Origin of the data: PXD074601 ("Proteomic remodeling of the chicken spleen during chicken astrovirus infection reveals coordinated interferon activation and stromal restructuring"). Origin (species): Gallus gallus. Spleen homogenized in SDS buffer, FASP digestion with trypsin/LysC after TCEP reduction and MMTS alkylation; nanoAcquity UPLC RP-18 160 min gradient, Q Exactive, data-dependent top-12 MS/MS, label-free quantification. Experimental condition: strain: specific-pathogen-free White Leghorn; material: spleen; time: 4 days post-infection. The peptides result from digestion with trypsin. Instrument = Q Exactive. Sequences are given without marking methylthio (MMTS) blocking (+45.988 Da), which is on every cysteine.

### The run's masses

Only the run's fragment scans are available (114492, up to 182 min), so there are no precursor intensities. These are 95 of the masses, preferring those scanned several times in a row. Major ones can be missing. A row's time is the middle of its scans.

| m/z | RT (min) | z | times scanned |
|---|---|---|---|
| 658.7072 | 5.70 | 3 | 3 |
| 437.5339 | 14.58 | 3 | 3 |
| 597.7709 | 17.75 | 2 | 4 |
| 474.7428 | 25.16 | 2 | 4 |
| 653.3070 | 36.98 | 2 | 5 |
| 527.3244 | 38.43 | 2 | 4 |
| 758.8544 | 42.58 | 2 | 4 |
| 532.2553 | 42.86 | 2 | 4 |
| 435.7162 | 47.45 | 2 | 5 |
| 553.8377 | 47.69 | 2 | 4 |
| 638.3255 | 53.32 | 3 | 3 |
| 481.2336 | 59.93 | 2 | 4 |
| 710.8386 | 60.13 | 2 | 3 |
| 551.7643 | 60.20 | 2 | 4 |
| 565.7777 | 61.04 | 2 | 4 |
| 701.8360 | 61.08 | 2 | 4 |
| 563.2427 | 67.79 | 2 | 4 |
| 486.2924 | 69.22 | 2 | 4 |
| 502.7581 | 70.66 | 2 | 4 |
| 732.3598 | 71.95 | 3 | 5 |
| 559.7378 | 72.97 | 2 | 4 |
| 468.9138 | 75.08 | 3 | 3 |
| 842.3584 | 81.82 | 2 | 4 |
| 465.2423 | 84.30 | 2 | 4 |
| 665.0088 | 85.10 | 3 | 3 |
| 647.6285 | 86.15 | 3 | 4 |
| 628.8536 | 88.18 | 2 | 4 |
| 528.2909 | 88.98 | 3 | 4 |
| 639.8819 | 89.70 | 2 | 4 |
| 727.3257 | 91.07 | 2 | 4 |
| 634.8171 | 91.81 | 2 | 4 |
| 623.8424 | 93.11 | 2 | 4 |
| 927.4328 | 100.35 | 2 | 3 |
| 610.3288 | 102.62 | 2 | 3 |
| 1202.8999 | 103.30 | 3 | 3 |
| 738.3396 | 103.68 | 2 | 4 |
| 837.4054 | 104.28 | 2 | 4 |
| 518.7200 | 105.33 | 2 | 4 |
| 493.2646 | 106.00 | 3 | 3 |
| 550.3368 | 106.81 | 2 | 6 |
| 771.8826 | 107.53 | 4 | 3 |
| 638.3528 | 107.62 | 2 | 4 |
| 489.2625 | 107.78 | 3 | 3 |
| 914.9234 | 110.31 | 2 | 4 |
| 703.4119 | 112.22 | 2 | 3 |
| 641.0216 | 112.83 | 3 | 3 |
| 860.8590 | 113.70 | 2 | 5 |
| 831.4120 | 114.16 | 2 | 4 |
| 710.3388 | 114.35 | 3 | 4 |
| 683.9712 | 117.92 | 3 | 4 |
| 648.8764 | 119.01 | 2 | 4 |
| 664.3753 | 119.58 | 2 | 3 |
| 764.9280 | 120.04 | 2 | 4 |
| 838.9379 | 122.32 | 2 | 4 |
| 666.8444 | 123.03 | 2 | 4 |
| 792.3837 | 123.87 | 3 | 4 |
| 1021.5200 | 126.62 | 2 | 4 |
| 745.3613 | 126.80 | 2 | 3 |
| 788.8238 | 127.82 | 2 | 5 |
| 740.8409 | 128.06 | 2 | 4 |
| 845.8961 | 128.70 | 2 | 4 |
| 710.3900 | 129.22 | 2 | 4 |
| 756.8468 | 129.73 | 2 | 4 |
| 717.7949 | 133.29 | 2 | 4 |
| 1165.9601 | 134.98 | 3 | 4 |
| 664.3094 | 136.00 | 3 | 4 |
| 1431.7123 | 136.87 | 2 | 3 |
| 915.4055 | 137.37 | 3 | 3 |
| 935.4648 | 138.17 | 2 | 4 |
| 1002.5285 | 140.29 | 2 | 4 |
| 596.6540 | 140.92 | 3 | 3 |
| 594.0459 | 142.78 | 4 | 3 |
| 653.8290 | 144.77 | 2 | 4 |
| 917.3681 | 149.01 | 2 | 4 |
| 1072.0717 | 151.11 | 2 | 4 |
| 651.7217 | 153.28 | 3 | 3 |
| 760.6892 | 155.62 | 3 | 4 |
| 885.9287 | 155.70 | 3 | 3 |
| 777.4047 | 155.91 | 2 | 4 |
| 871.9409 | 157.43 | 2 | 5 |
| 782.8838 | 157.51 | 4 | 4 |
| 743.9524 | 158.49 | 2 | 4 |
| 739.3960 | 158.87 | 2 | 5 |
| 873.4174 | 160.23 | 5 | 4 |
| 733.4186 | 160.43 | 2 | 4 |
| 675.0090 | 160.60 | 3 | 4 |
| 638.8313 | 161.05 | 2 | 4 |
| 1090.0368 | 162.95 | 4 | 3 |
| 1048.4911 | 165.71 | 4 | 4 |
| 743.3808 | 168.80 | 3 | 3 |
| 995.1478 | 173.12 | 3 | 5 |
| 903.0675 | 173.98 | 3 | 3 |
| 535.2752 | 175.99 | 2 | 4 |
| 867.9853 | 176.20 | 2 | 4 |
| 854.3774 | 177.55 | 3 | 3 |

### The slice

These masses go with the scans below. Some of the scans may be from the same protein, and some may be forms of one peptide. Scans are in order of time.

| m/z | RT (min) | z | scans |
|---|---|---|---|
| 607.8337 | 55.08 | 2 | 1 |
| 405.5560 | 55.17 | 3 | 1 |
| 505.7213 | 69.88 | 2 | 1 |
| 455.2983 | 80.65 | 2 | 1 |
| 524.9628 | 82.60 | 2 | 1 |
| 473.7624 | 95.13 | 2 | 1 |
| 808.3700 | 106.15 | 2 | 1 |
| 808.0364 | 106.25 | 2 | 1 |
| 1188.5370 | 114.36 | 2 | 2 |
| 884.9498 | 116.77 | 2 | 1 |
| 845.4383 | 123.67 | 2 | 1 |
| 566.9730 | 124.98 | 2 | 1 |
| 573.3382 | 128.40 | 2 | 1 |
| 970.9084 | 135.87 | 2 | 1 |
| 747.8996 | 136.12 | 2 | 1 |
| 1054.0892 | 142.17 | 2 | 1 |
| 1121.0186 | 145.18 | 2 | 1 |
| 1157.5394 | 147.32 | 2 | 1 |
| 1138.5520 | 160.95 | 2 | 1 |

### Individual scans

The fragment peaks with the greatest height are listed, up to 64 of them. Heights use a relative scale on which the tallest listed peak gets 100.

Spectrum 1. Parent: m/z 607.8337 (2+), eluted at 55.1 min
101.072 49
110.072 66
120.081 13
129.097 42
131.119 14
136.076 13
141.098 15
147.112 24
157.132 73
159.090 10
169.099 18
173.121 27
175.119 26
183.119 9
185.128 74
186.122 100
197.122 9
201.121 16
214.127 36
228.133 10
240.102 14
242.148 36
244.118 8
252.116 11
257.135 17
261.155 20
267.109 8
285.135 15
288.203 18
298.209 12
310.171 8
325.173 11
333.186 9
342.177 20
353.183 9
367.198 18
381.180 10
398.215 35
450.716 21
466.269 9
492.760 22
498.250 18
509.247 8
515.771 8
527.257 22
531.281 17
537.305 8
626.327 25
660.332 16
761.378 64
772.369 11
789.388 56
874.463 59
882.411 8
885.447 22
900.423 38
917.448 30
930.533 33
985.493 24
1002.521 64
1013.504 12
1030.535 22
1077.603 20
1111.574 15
Peak identities: y1 +K = 147.112; y2 +N = 261.155; y3 +H = 398.215; y4 +E = 527.257; y5 +V = 626.327; y6 +Y = 789.388; y7 +Q = 917.448; y8 +I = 1030.535; y8(2+) = 515.771; b2 +AL = 185.128; b3 +I = 298.209; y4-H2O = 509.247; y6-NH3 = 772.369; y7-NH3 = 900.423; y7-NH3(2+) = 450.716; y8-NH3 = 1013.504; a2 = 157.132; Q immonium = 101.072; H immonium = 110.072; Y immonium = 136.076
Proposed peptides:
1. ALIQYVEHNK [high]

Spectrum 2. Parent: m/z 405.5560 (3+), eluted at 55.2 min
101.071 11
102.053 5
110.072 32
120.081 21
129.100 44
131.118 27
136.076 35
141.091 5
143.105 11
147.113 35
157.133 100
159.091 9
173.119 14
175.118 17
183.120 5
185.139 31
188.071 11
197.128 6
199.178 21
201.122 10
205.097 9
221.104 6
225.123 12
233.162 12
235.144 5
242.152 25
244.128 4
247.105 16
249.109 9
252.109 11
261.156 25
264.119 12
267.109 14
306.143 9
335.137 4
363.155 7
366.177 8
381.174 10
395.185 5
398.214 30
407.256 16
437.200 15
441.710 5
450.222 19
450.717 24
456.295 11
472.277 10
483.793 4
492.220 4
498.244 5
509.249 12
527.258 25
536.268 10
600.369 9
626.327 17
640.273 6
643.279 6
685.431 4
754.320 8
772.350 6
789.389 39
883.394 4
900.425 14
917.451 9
Same neutral mass as scan 1, at another charge and at about the same time. The peaks in common include scan 1's y1, y2, y3, y4, y5, y6 and y7.
Peak identities: y1 +K = 147.113; y2 +N = 261.156; y3 +H = 398.214; y4 +E = 527.258; y5 +V = 626.327; y6 +Y = 789.389; y7 +Q = 917.451; y2-NH3 = 244.128; y4-H2O = 509.249; y7-NH3 = 900.425; y7-H2O(2+) = 450.222; y7-NH3(2+) = 450.717; a2 = 157.133; internal IQ = 242.152; internal HN = 252.109; internal EH = 267.109; internal VEH = 366.177; Q immonium = 101.071; H immonium = 110.072; Y immonium = 136.076
Proposed peptides:
1. ALIQYVEHNK [very high]

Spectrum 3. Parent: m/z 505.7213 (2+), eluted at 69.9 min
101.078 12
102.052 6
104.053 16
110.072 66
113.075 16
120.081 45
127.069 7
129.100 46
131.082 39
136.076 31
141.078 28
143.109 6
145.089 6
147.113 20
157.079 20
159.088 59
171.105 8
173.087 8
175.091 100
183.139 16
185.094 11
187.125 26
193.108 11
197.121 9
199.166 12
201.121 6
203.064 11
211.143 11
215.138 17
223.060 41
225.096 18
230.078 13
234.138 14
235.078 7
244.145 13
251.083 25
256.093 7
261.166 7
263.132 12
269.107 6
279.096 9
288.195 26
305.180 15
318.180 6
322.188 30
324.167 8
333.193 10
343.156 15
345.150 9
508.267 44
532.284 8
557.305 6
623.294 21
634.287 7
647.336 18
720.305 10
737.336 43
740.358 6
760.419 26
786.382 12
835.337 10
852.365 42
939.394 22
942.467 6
Peak identities: y2 +FR = 322.188; y3 +W = 508.267; y4 +D = 623.294; y5 +N = 737.336; y6 +D = 852.365; y7 +S = 939.394; y5-NH3 = 720.305; y6-NH3 = 835.337; b3-H2O = 256.093; a2 = 131.082; F immonium = 120.081
Proposed peptides:
1. ASDNDWFR [very high]

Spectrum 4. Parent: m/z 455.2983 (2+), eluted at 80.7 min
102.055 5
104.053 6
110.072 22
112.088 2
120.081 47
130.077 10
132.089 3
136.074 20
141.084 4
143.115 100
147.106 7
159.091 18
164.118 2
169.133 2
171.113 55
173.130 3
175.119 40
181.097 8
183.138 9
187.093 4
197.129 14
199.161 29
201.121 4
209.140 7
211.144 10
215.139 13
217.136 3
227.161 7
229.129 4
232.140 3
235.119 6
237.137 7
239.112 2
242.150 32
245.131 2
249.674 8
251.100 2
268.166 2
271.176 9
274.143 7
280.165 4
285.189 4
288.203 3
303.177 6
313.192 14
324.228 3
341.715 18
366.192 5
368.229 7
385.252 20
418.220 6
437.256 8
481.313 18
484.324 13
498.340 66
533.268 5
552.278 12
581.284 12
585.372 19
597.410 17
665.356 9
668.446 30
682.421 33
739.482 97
Peak identities: y1 +R = 175.119; y2 +L = 288.203; y4 +PL = 498.340; y4(2+) = 249.674; y5 +V = 597.410; y6 +A = 668.446; y7 +A = 739.482; b2 +AV = 171.113; b3 +A = 242.150; y2-NH3 = 271.176; y4-NH3 = 481.313; internal VP-CO = 169.133; internal VP = 197.129; internal PL = 211.144; internal AVP = 268.166; internal PLL = 324.228; R-NH3 immonium = 112.088
Proposed peptides:
1. AVAAVPLLR [very high]

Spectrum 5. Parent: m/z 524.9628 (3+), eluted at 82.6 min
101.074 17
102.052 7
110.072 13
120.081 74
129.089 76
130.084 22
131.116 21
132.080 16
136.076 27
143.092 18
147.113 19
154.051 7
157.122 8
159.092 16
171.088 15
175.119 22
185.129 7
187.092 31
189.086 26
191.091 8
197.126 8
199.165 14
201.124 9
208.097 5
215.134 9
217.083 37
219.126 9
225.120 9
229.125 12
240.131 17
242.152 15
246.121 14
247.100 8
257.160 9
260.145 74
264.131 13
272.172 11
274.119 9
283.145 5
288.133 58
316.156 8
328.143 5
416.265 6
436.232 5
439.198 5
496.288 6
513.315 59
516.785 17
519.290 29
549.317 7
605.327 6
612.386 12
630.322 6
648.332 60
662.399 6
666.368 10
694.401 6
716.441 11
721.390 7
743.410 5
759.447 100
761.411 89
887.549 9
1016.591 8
Peak identities: y1 +R = 175.119; y3 +NF = 436.232; y4 +L = 549.317; y5 +L = 662.399; y6 +P = 759.447; y7 +K = 887.549; y8 +E = 1016.591; y11(2+) +SEV = 666.368; b2 +LQ = 242.152; y12-H2O(2+) = 721.390; p-NH3(3+) = 519.290; F immonium = 120.081
Proposed peptides:
1. LQSEVEKPLLNFR [very high]

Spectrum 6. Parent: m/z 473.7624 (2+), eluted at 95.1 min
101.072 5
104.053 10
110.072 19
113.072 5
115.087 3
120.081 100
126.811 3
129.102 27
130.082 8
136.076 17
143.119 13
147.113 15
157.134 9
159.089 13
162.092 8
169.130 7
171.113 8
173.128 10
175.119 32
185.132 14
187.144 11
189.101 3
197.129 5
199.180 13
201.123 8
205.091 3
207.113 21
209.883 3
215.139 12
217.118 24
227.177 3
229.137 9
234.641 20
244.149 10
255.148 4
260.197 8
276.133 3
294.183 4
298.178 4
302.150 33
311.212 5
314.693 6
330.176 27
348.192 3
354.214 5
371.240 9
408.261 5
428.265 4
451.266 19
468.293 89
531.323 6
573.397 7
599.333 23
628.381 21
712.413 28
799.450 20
Peak identities: y1 +R = 175.119; y3 +PV = 371.240; y4 +P = 468.293; y5 +M = 599.333; y6 +L = 712.413; y7 +S = 799.450; b3 +FSL = 348.192; y3-NH3 = 354.214; y4-NH3 = 451.266; a2 = 207.113; internal SL-CO = 173.128; internal PV = 197.129; internal SL = 201.123; internal PPV = 294.183; M immonium = 104.053; F immonium = 120.081
Proposed peptides:
1. FSLMPPVR [very high]

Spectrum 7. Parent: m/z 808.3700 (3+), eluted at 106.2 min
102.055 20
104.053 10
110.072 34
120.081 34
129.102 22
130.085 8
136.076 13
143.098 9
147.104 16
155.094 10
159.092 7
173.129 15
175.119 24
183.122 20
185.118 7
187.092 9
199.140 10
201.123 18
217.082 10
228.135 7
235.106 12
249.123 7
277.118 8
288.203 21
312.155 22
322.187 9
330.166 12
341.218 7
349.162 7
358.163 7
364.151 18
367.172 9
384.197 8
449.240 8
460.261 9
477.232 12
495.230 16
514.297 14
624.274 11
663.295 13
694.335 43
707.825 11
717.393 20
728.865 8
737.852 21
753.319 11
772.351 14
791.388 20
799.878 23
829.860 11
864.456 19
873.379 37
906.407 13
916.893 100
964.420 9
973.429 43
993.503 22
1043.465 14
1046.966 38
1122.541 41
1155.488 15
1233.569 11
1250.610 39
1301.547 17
Peak identities: y1 +R = 175.119; y2 +L = 288.203; y4 +PE = 514.297; y5 +C = 663.295; y6 +K = 791.388; y7 +D = 906.407; y8 +H = 1043.465; y10 +EE = 1301.547; y11(2+) +I = 707.825; y12(2+) +E = 772.351; y13(2+) +D = 829.860; y14(2+) +S = 873.379; y15(2+) +S = 916.893; y16(2+) +L = 973.429; y17(2+) +F = 1046.966; b2 +LS = 201.123; b3 +E = 330.166; b4 +F = 477.232; y9-NH3 = 1155.488; y16-H2O(2+) = 964.420; b3-H2O = 312.155; a2 = 173.129; a4 = 449.240; internal SE = 217.082; internal EF-CO = 249.123; internal EF = 277.118; internal DEI = 358.163; internal SEF = 364.151; E immonium = 102.055; H immonium = 110.072; F immonium = 120.081
Proposed peptides:
1. LSEFLSSDEIEEHDKCPELR selected as M+1 [very high]

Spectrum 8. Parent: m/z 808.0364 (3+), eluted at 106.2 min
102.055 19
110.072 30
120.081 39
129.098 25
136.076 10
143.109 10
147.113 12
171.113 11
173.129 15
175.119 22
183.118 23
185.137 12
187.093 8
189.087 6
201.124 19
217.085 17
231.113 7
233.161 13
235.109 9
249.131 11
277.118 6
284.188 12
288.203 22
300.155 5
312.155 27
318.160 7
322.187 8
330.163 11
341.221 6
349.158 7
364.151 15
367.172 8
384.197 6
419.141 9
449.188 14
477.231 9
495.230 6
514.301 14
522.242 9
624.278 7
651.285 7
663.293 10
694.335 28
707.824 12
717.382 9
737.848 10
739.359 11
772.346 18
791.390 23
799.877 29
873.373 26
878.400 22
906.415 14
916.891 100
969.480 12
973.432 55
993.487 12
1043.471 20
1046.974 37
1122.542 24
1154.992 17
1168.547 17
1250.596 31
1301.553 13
Peak identities: y1 +R = 175.119; y2 +L = 288.203; y4 +PE = 514.301; y5 +C = 663.293; y6 +K = 791.390; y7 +D = 906.415; y8 +H = 1043.471; y8(2+) = 522.242; y10 +EE = 1301.553; y10(2+) = 651.285; y11(2+) +I = 707.824; y12(2+) +E = 772.346; y14(2+) +SD = 873.373; y15(2+) +S = 916.891; y16(2+) +L = 973.432; y17(2+) +F = 1046.974; y19(2+) +SE = 1154.992; b2 +LS = 201.124; b3 +E = 330.163; b4 +F = 477.231; b11 = 1250.596; b3-H2O = 312.155; a2 = 173.129; internal EF = 277.118; internal SEF = 364.151; internal SSDE = 419.141; E immonium = 102.055; H immonium = 110.072; F immonium = 120.081
Proposed peptides:
1. LSEFLSSDEIEEHDKCPELR [very high]

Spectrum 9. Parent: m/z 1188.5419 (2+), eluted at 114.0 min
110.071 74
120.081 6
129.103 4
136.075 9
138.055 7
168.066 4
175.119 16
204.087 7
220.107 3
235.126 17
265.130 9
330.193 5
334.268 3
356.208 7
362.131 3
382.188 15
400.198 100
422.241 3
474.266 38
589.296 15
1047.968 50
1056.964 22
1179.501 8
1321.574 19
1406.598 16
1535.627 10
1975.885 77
Peak identities: y1 +R = 175.119; y4 +GIE = 474.266; y5 +D = 589.296; y12 = 1406.598; y13 +E = 1535.627; y17 = 1975.885; y18(2+) +H = 1056.964; b3 +YVH = 400.198; y18-H2O(2+) = 1047.968; b3-H2O = 382.188; H immonium = 110.071; Y immonium = 136.075
Proposed peptides:
1. YVHPLTEEAIEEMEDDGIER selected as M+1 [high]

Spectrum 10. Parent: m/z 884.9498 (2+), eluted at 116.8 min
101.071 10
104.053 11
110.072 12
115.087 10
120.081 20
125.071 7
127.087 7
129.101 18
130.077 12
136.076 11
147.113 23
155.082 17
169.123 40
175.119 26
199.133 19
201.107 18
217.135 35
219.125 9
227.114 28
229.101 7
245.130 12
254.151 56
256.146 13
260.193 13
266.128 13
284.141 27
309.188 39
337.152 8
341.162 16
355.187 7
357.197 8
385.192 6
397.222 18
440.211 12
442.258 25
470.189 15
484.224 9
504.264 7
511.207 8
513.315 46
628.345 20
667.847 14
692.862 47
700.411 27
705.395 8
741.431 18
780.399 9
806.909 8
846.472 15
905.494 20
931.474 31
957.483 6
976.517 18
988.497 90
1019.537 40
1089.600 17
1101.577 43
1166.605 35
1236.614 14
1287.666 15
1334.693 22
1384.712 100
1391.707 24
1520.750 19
Peak identities: y1 +K = 147.113; y8 = 931.474; y9 +G = 988.497; y10 +L = 1101.577; y11 +W = 1287.666; y12 +P = 1384.712; y12(2+) = 692.862; y14(2+) +PM = 806.909; b3 +VGP = 254.151; b4 +M = 385.192; a2 = 129.101; a4 = 357.197; internal PWL = 397.222; Q immonium = 101.071; M immonium = 104.053
Proposed peptides:
1. VGPMPWLGPQTDETIK [very high]

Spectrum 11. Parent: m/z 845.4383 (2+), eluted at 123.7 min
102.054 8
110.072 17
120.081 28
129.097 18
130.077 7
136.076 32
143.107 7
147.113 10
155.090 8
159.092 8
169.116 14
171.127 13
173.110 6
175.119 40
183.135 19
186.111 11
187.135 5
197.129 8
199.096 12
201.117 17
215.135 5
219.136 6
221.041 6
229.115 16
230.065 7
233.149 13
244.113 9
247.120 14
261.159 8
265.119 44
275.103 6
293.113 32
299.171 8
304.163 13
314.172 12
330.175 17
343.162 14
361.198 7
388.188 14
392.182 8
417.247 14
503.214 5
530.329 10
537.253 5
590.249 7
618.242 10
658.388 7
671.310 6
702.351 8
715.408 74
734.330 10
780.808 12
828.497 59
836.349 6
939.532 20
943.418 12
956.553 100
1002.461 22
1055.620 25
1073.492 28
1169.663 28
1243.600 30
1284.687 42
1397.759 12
Peak identities: y1 +R = 175.119; y2 +E = 304.163; y3 +L = 417.247; y4 +I = 530.329; y5 +Q = 658.388; y6 +G = 715.408; y7 +L = 828.497; y8 +Q = 956.553; y9 +V = 1055.620; y10 +N = 1169.663; y11 +D = 1284.687; y12 +L = 1397.759; b2 +EY = 293.113; b6 = 734.330; y8-NH3 = 939.532; b2-H2O = 275.103; b3-H2O = 388.188; b4-H2O = 503.214; b5-NH3 = 618.242; a1 = 102.054; a2 = 265.119; internal QLG = 299.171; internal LDN = 343.162; internal YLD = 392.182; Y immonium = 136.076
Proposed peptides:
1. EYLDNVQLGQILER [high]

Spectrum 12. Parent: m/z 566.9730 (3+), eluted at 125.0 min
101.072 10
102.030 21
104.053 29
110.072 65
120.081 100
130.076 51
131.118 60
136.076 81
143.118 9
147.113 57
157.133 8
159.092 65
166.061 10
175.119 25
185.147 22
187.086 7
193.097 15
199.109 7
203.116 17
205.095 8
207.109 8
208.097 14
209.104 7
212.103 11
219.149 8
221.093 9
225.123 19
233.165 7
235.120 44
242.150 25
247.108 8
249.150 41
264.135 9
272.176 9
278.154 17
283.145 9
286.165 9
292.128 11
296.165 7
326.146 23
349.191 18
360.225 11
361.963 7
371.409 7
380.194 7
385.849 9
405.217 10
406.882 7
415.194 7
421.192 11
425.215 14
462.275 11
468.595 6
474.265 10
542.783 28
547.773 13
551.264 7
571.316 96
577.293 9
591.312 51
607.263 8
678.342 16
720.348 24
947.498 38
Peak identities: y1 +K = 147.113; y2 +M = 278.154; y3 +A = 349.191; y4 +I = 462.275; y8 = 947.498; y9(2+) +H = 542.783; y10(2+) +P = 591.312; b2 +LQ = 242.150; b3 +Y = 405.217; b2-NH3 = 225.123; internal PHADW = 607.263; internal PHADWI = 720.348; Q immonium = 101.072; M immonium = 104.053; H immonium = 110.072; Y immonium = 136.076; W immonium = 159.092
Proposed peptides:
1. LQYLPHADWIIAMK [very high]

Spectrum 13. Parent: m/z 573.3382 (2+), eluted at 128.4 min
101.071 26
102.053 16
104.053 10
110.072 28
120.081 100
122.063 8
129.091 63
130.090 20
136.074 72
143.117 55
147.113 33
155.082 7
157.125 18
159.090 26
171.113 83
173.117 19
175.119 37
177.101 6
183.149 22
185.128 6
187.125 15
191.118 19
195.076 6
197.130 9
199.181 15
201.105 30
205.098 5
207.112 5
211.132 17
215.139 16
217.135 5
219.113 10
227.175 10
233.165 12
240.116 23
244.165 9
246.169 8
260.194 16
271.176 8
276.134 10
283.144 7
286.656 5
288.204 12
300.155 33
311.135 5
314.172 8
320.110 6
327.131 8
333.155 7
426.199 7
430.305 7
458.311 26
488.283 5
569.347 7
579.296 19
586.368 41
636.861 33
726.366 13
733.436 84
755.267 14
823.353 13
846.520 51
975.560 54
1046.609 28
Peak identities: y1 +R = 175.119; y2 +L = 288.204; y4 +GL = 458.311; y5 +Q = 586.368; y6 +F = 733.436; y7 +L = 846.520; y8 +E = 975.560; y8(2+) = 488.283; y9 +A = 1046.609; b2 +VA = 171.113; b3 +E = 300.155; y2-NH3 = 271.176; y5-NH3 = 569.347; a2 = 143.117; internal LL-CO = 199.181; internal LL = 227.175; internal FQ = 276.134; internal AEL = 314.172; internal FQG = 333.155; Q immonium = 101.071; F immonium = 120.081
Proposed peptides:
1. VAELFQGLLR [very high]

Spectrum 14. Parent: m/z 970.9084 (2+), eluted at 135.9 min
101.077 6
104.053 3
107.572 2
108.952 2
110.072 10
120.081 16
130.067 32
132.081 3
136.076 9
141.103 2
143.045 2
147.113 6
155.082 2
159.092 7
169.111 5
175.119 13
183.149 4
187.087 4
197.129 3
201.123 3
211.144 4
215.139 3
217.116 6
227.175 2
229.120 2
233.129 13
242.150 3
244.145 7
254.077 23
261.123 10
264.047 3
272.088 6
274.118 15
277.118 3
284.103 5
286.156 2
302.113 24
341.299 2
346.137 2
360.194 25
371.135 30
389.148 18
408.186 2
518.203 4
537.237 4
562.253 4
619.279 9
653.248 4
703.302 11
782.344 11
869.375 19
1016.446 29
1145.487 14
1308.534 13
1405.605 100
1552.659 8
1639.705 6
Peak identities: y1 +R = 175.119; y4 +GGA = 360.194; y6 +SD = 562.253; y7 +G = 619.279; y8 +Y = 782.344; y9 +S = 869.375; y10 +F = 1016.446; y11 +E = 1145.487; y12 +Y = 1308.534; y13 +P = 1405.605; y13(2+) = 703.302; y14 +F = 1552.659; y15 +S = 1639.705; b2 +DW = 302.113; b3 +S = 389.148; y3-NH3 = 286.156; b2-H2O = 284.103; b3-H2O = 371.135; b4-H2O = 518.203; a2 = 274.118; internal PY-CO = 233.129; internal PY = 261.123; internal EF = 277.118; internal FPYE = 537.237; F immonium = 120.081; Y immonium = 136.076; W immonium = 159.092
Proposed peptides:
1. DWSFPYEFSYGSDGGAR [very high]

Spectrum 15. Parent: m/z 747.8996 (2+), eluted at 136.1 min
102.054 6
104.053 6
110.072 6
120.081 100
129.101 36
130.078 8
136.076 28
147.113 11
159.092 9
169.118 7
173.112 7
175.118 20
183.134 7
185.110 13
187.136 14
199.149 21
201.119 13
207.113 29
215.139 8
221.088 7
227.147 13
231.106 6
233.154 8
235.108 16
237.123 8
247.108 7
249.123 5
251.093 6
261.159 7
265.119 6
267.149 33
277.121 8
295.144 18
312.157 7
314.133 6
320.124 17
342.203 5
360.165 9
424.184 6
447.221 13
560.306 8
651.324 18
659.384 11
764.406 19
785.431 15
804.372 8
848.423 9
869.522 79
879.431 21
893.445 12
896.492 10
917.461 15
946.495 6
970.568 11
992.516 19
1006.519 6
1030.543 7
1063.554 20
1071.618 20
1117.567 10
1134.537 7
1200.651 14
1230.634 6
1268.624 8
Peak identities: y1 +R = 175.118; y6 = 659.384; y8 +PL = 869.522; y9 +T = 970.568; y10 +T = 1071.618; y11 +E = 1200.651; b2 +FF = 295.144; b3 +E = 424.184; b8 = 893.445; a2 = 267.149; E immonium = 102.054; F immonium = 120.081
Proposed peptides:
1. FFETTPLGSILNR [very high]
Probably mixed in: YTLSILEDIGGGEK/2 at m/z 747.89, with y1 = 147.113; b2 = 265.119; y5 = 447.221; y6 = 560.306; y8 = 804.372; y9 = 917.461; y10 = 1030.543; y11 = 1117.567

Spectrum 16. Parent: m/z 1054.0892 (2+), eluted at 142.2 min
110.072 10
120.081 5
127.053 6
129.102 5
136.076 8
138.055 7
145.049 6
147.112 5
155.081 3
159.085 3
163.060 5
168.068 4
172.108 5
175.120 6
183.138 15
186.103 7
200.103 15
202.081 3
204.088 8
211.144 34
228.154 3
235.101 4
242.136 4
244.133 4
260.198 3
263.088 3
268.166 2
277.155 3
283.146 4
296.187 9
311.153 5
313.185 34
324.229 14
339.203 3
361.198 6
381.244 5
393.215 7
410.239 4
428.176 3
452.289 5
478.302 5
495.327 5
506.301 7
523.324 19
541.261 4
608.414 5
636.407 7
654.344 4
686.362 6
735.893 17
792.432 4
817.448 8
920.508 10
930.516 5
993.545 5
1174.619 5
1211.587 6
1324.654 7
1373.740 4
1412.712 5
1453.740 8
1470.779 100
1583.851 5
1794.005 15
Peak identities: y1 +K = 147.112; y2 +I = 260.198; y7 = 817.448; y8 +I = 930.516; y13 = 1373.740; y14 +P = 1470.779; y14(2+) = 735.893; y15 +I = 1583.851; y15(2+) = 792.432; y17 +PL = 1794.005; b2 +QA = 200.103; b3 +L = 313.185; b4 +P = 410.239; b5 +L = 523.324; b6 +I = 636.407; y1-H2O = 129.102; y6-NH3 = 686.362; y14-NH3 = 1453.740; b4-NH3 = 393.215; b5-NH3 = 506.301; a2 = 172.108; a5 = 495.327; a6 = 608.414; internal PG = 155.081; internal GSG = 202.081; internal LP = 211.144; internal IPG = 268.166; internal LPL = 324.229; internal PGSGE = 428.176; internal PLIPG = 478.302; internal PGSGEI = 541.261
Proposed peptides:
1. QALPLIPGSGEIINTDNLIK selected as M+1 [high]

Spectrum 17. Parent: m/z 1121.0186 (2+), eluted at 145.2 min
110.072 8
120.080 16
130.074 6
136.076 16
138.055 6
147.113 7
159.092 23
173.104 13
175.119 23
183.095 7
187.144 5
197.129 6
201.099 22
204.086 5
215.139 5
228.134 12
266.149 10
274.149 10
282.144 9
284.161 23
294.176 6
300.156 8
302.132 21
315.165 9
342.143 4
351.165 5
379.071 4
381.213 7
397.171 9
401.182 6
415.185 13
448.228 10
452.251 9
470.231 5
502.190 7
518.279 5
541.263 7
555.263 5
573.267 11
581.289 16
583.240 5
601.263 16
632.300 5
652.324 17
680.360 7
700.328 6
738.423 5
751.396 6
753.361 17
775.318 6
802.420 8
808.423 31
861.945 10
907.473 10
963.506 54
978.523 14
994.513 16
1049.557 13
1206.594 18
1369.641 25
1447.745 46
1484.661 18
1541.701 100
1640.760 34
Peak identities: y1 +R = 175.119; y3 +SW = 448.228; y5 +GF = 652.324; y6 +T = 753.361; y8 +PL = 963.506; y10 +NE = 1206.594; y11 +Y = 1369.641; y12 +D = 1484.661; y13 +G = 1541.701; y14 +V = 1640.760; b3 +EAV = 300.156; b4 +D = 415.185; b5 +W = 601.263; b6 +V = 700.328; b3-H2O = 282.144; b4-H2O = 397.171; b5-H2O = 583.240; a5 = 573.267; internal VDW = 401.182; F immonium = 120.080; Y immonium = 136.076; W immonium = 159.092
Proposed peptides:
1. EAVDWVGDYNEPLTGFSWR [very high]
Probably mixed in: LTSLNCDPTEAAAVGAVEASFK/2 at m/z 1120.53, with y1 = 147.113; b2 = 215.139; y3 = 381.213; y4 = 452.251; y5 = 581.289; y6 = 680.360; y7 = 751.396; y8 = 808.423; y10 = 978.523; y11 = 1049.557; y15 = 1447.745

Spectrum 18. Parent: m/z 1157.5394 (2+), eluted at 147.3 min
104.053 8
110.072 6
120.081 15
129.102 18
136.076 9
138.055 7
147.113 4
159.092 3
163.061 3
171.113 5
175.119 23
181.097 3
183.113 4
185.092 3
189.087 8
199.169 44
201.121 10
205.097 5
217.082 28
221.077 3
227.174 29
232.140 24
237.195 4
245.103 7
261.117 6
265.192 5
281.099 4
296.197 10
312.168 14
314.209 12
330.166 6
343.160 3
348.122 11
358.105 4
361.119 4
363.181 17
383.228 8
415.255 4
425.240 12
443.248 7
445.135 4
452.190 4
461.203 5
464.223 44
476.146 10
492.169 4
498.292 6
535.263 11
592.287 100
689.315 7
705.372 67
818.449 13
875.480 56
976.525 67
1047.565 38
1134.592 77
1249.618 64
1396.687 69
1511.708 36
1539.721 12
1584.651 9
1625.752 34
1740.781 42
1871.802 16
Peak identities: y1 +R = 175.119; y2 +G = 232.140; y3 +M = 363.181; y4 +T = 464.223; y5 +A = 535.263; y6 +G = 592.287; y7 +L = 705.372; y8 +L = 818.449; y9 +G = 875.480; y10 +T = 976.525; y11 +A = 1047.565; y12 +S = 1134.592; y13 +D = 1249.618; y14 +F = 1396.687; y15 +D = 1511.708; y16 +N = 1625.752; y17 +D = 1740.781; y18 +M = 1871.802; b2 +LL = 227.174; b3 +S = 314.209; b4 +E = 443.248; b6 +MD = 689.315; b3-H2O = 296.197; b4-H2O = 425.240; a4 = 415.255; internal GL = 171.113; internal SE-CO = 189.087; internal SE = 217.082; internal LSE = 330.166; internal SEM = 348.122; internal MDN = 361.119; internal LSEM = 461.203; internal MDND = 476.146; internal DNDF = 492.169; M immonium = 104.053; F immonium = 120.081
Proposed peptides:
1. LLSEMDNDFDSATGLLGATMGR [very high]

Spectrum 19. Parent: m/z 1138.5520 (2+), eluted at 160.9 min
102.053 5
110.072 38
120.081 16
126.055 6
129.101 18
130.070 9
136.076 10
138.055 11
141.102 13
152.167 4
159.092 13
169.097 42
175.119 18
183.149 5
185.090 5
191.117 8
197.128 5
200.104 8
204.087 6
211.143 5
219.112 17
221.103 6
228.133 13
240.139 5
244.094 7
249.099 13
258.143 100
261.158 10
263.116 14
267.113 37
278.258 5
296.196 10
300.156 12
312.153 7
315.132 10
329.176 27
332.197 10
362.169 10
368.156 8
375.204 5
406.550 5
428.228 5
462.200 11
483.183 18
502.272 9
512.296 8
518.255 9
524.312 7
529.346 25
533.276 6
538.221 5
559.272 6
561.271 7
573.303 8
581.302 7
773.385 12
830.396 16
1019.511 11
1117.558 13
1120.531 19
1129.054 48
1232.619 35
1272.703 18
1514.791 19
Peak identities: y1 +R = 175.119; y4 +QLL = 529.346; b3 +HET = 368.156; b4 +D = 483.183; b2-H2O = 249.099; p-H2O(2+) = 1129.054; H immonium = 110.072; F immonium = 120.081
Proposed peptides:
1. HETDMFNQSTVELVDQLLR selected as M+1 [moderate]
2. HETDMFN[Deamidated]QSTVELVDQLLR [very low]
3. HETDMFNQ[Deamidated]STVELVDQLLR [very low]

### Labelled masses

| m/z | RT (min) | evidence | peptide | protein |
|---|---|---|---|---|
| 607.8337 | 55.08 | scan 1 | ALIQYVEHNK | UFC1 |
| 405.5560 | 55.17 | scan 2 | ALIQYVEHNK | UFC1 |
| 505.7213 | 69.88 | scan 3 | ASDNDWFR | UFC1 |
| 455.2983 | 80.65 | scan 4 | AVAAVPLLR | UFC1 |
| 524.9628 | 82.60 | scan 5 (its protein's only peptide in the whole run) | LQSEVEKPLLNFR | GAS7 (rests on one peptide) |
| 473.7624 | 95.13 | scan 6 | FSLMPPVR | SQSTM1 |
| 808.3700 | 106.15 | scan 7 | LSEFLSSDEIEEHDKCPELR selected as M+1 | ABCC8 |
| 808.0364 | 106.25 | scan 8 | LSEFLSSDEIEEHDKCPELR | ABCC8 |
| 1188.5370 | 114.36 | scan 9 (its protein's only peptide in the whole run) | YVHPLTEEAIEEMEDDGIER selected as M+1 | FECH (rests on one peptide) |
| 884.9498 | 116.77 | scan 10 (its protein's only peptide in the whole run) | VGPMPWLGPQTDETIK | FECH (rests on one peptide) |
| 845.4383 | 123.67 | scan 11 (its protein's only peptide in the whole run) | EYLDNVQLGQILER | ABCD3 (rests on one peptide) |
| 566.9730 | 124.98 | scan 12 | LQYLPHADWIIAMK | ABCC8 |
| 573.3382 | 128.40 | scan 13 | VAELFQGLLR | SQSTM1 |
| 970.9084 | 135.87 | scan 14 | DWSFPYEFSYGSDGGAR | ATL1 |
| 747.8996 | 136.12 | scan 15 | FFETTPLGSILNR | ABCC8 |
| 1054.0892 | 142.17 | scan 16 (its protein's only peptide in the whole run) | QALPLIPGSGEIINTDNLIK selected as M+1 | ABCD3 (rests on one peptide) |
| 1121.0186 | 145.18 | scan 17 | EAVDWVGDYNEPLTGFSWR | ATL1 |
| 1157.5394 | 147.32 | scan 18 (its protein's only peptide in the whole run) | LLSEMDNDFDSATGLLGATMGR | BET1 (rests on one peptide) |
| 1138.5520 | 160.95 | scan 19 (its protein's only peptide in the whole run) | HETDMFNQSTVELVDQLLR selected as M+1 (uncertain) | GAS7 (rests on one peptide) |

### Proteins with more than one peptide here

- Scans 1, 2, 3 and 4: 3 peptides of Ubiquitin-fold modifier-conjugating enzyme 1 (UFC1, A0A8V1A4K1). These scans cover residues 1-9 and 30-47 of its 118 residues.
- Scans 5 and 19: 2 peptides of Growth arrest specific 7 (GAS7, A0A8V1AKU0). These scans cover residues 331-343 and 466-484 of its 511 residues.
- Scans 6 and 13: 2 peptides of Sequestosome 1 (SQSTM1, A0A1D5PLN4). These scans cover residues 23-30 and 38-47 of its 453 residues.
- Scans 7, 8, 12 and 15: 3 peptides of ATP binding cassette subfamily C member 8 (ABCC8, A0A8V0ZVQ0). These scans cover residues 499-518, 778-791 and 999-1011 of its 1469 residues.
- Scans 9 and 10: 2 peptides of Ferrochelatase (FECH, A0A8V0Y318). These scans cover residues 144-163 and 284-299 of its 374 residues.
- Scans 11 and 16: 2 peptides of ATP-binding cassette sub-family D member 3 (ABCD3, Q5F4B9). These scans cover residues 423-442 and 545-558 of its 660 residues.
- Scans 14 and 17: 2 peptides of Atlastin-1 (ATL1, A0A8V0Z3P1). These scans cover residues 114-132 and 237-253 of its 572 residues.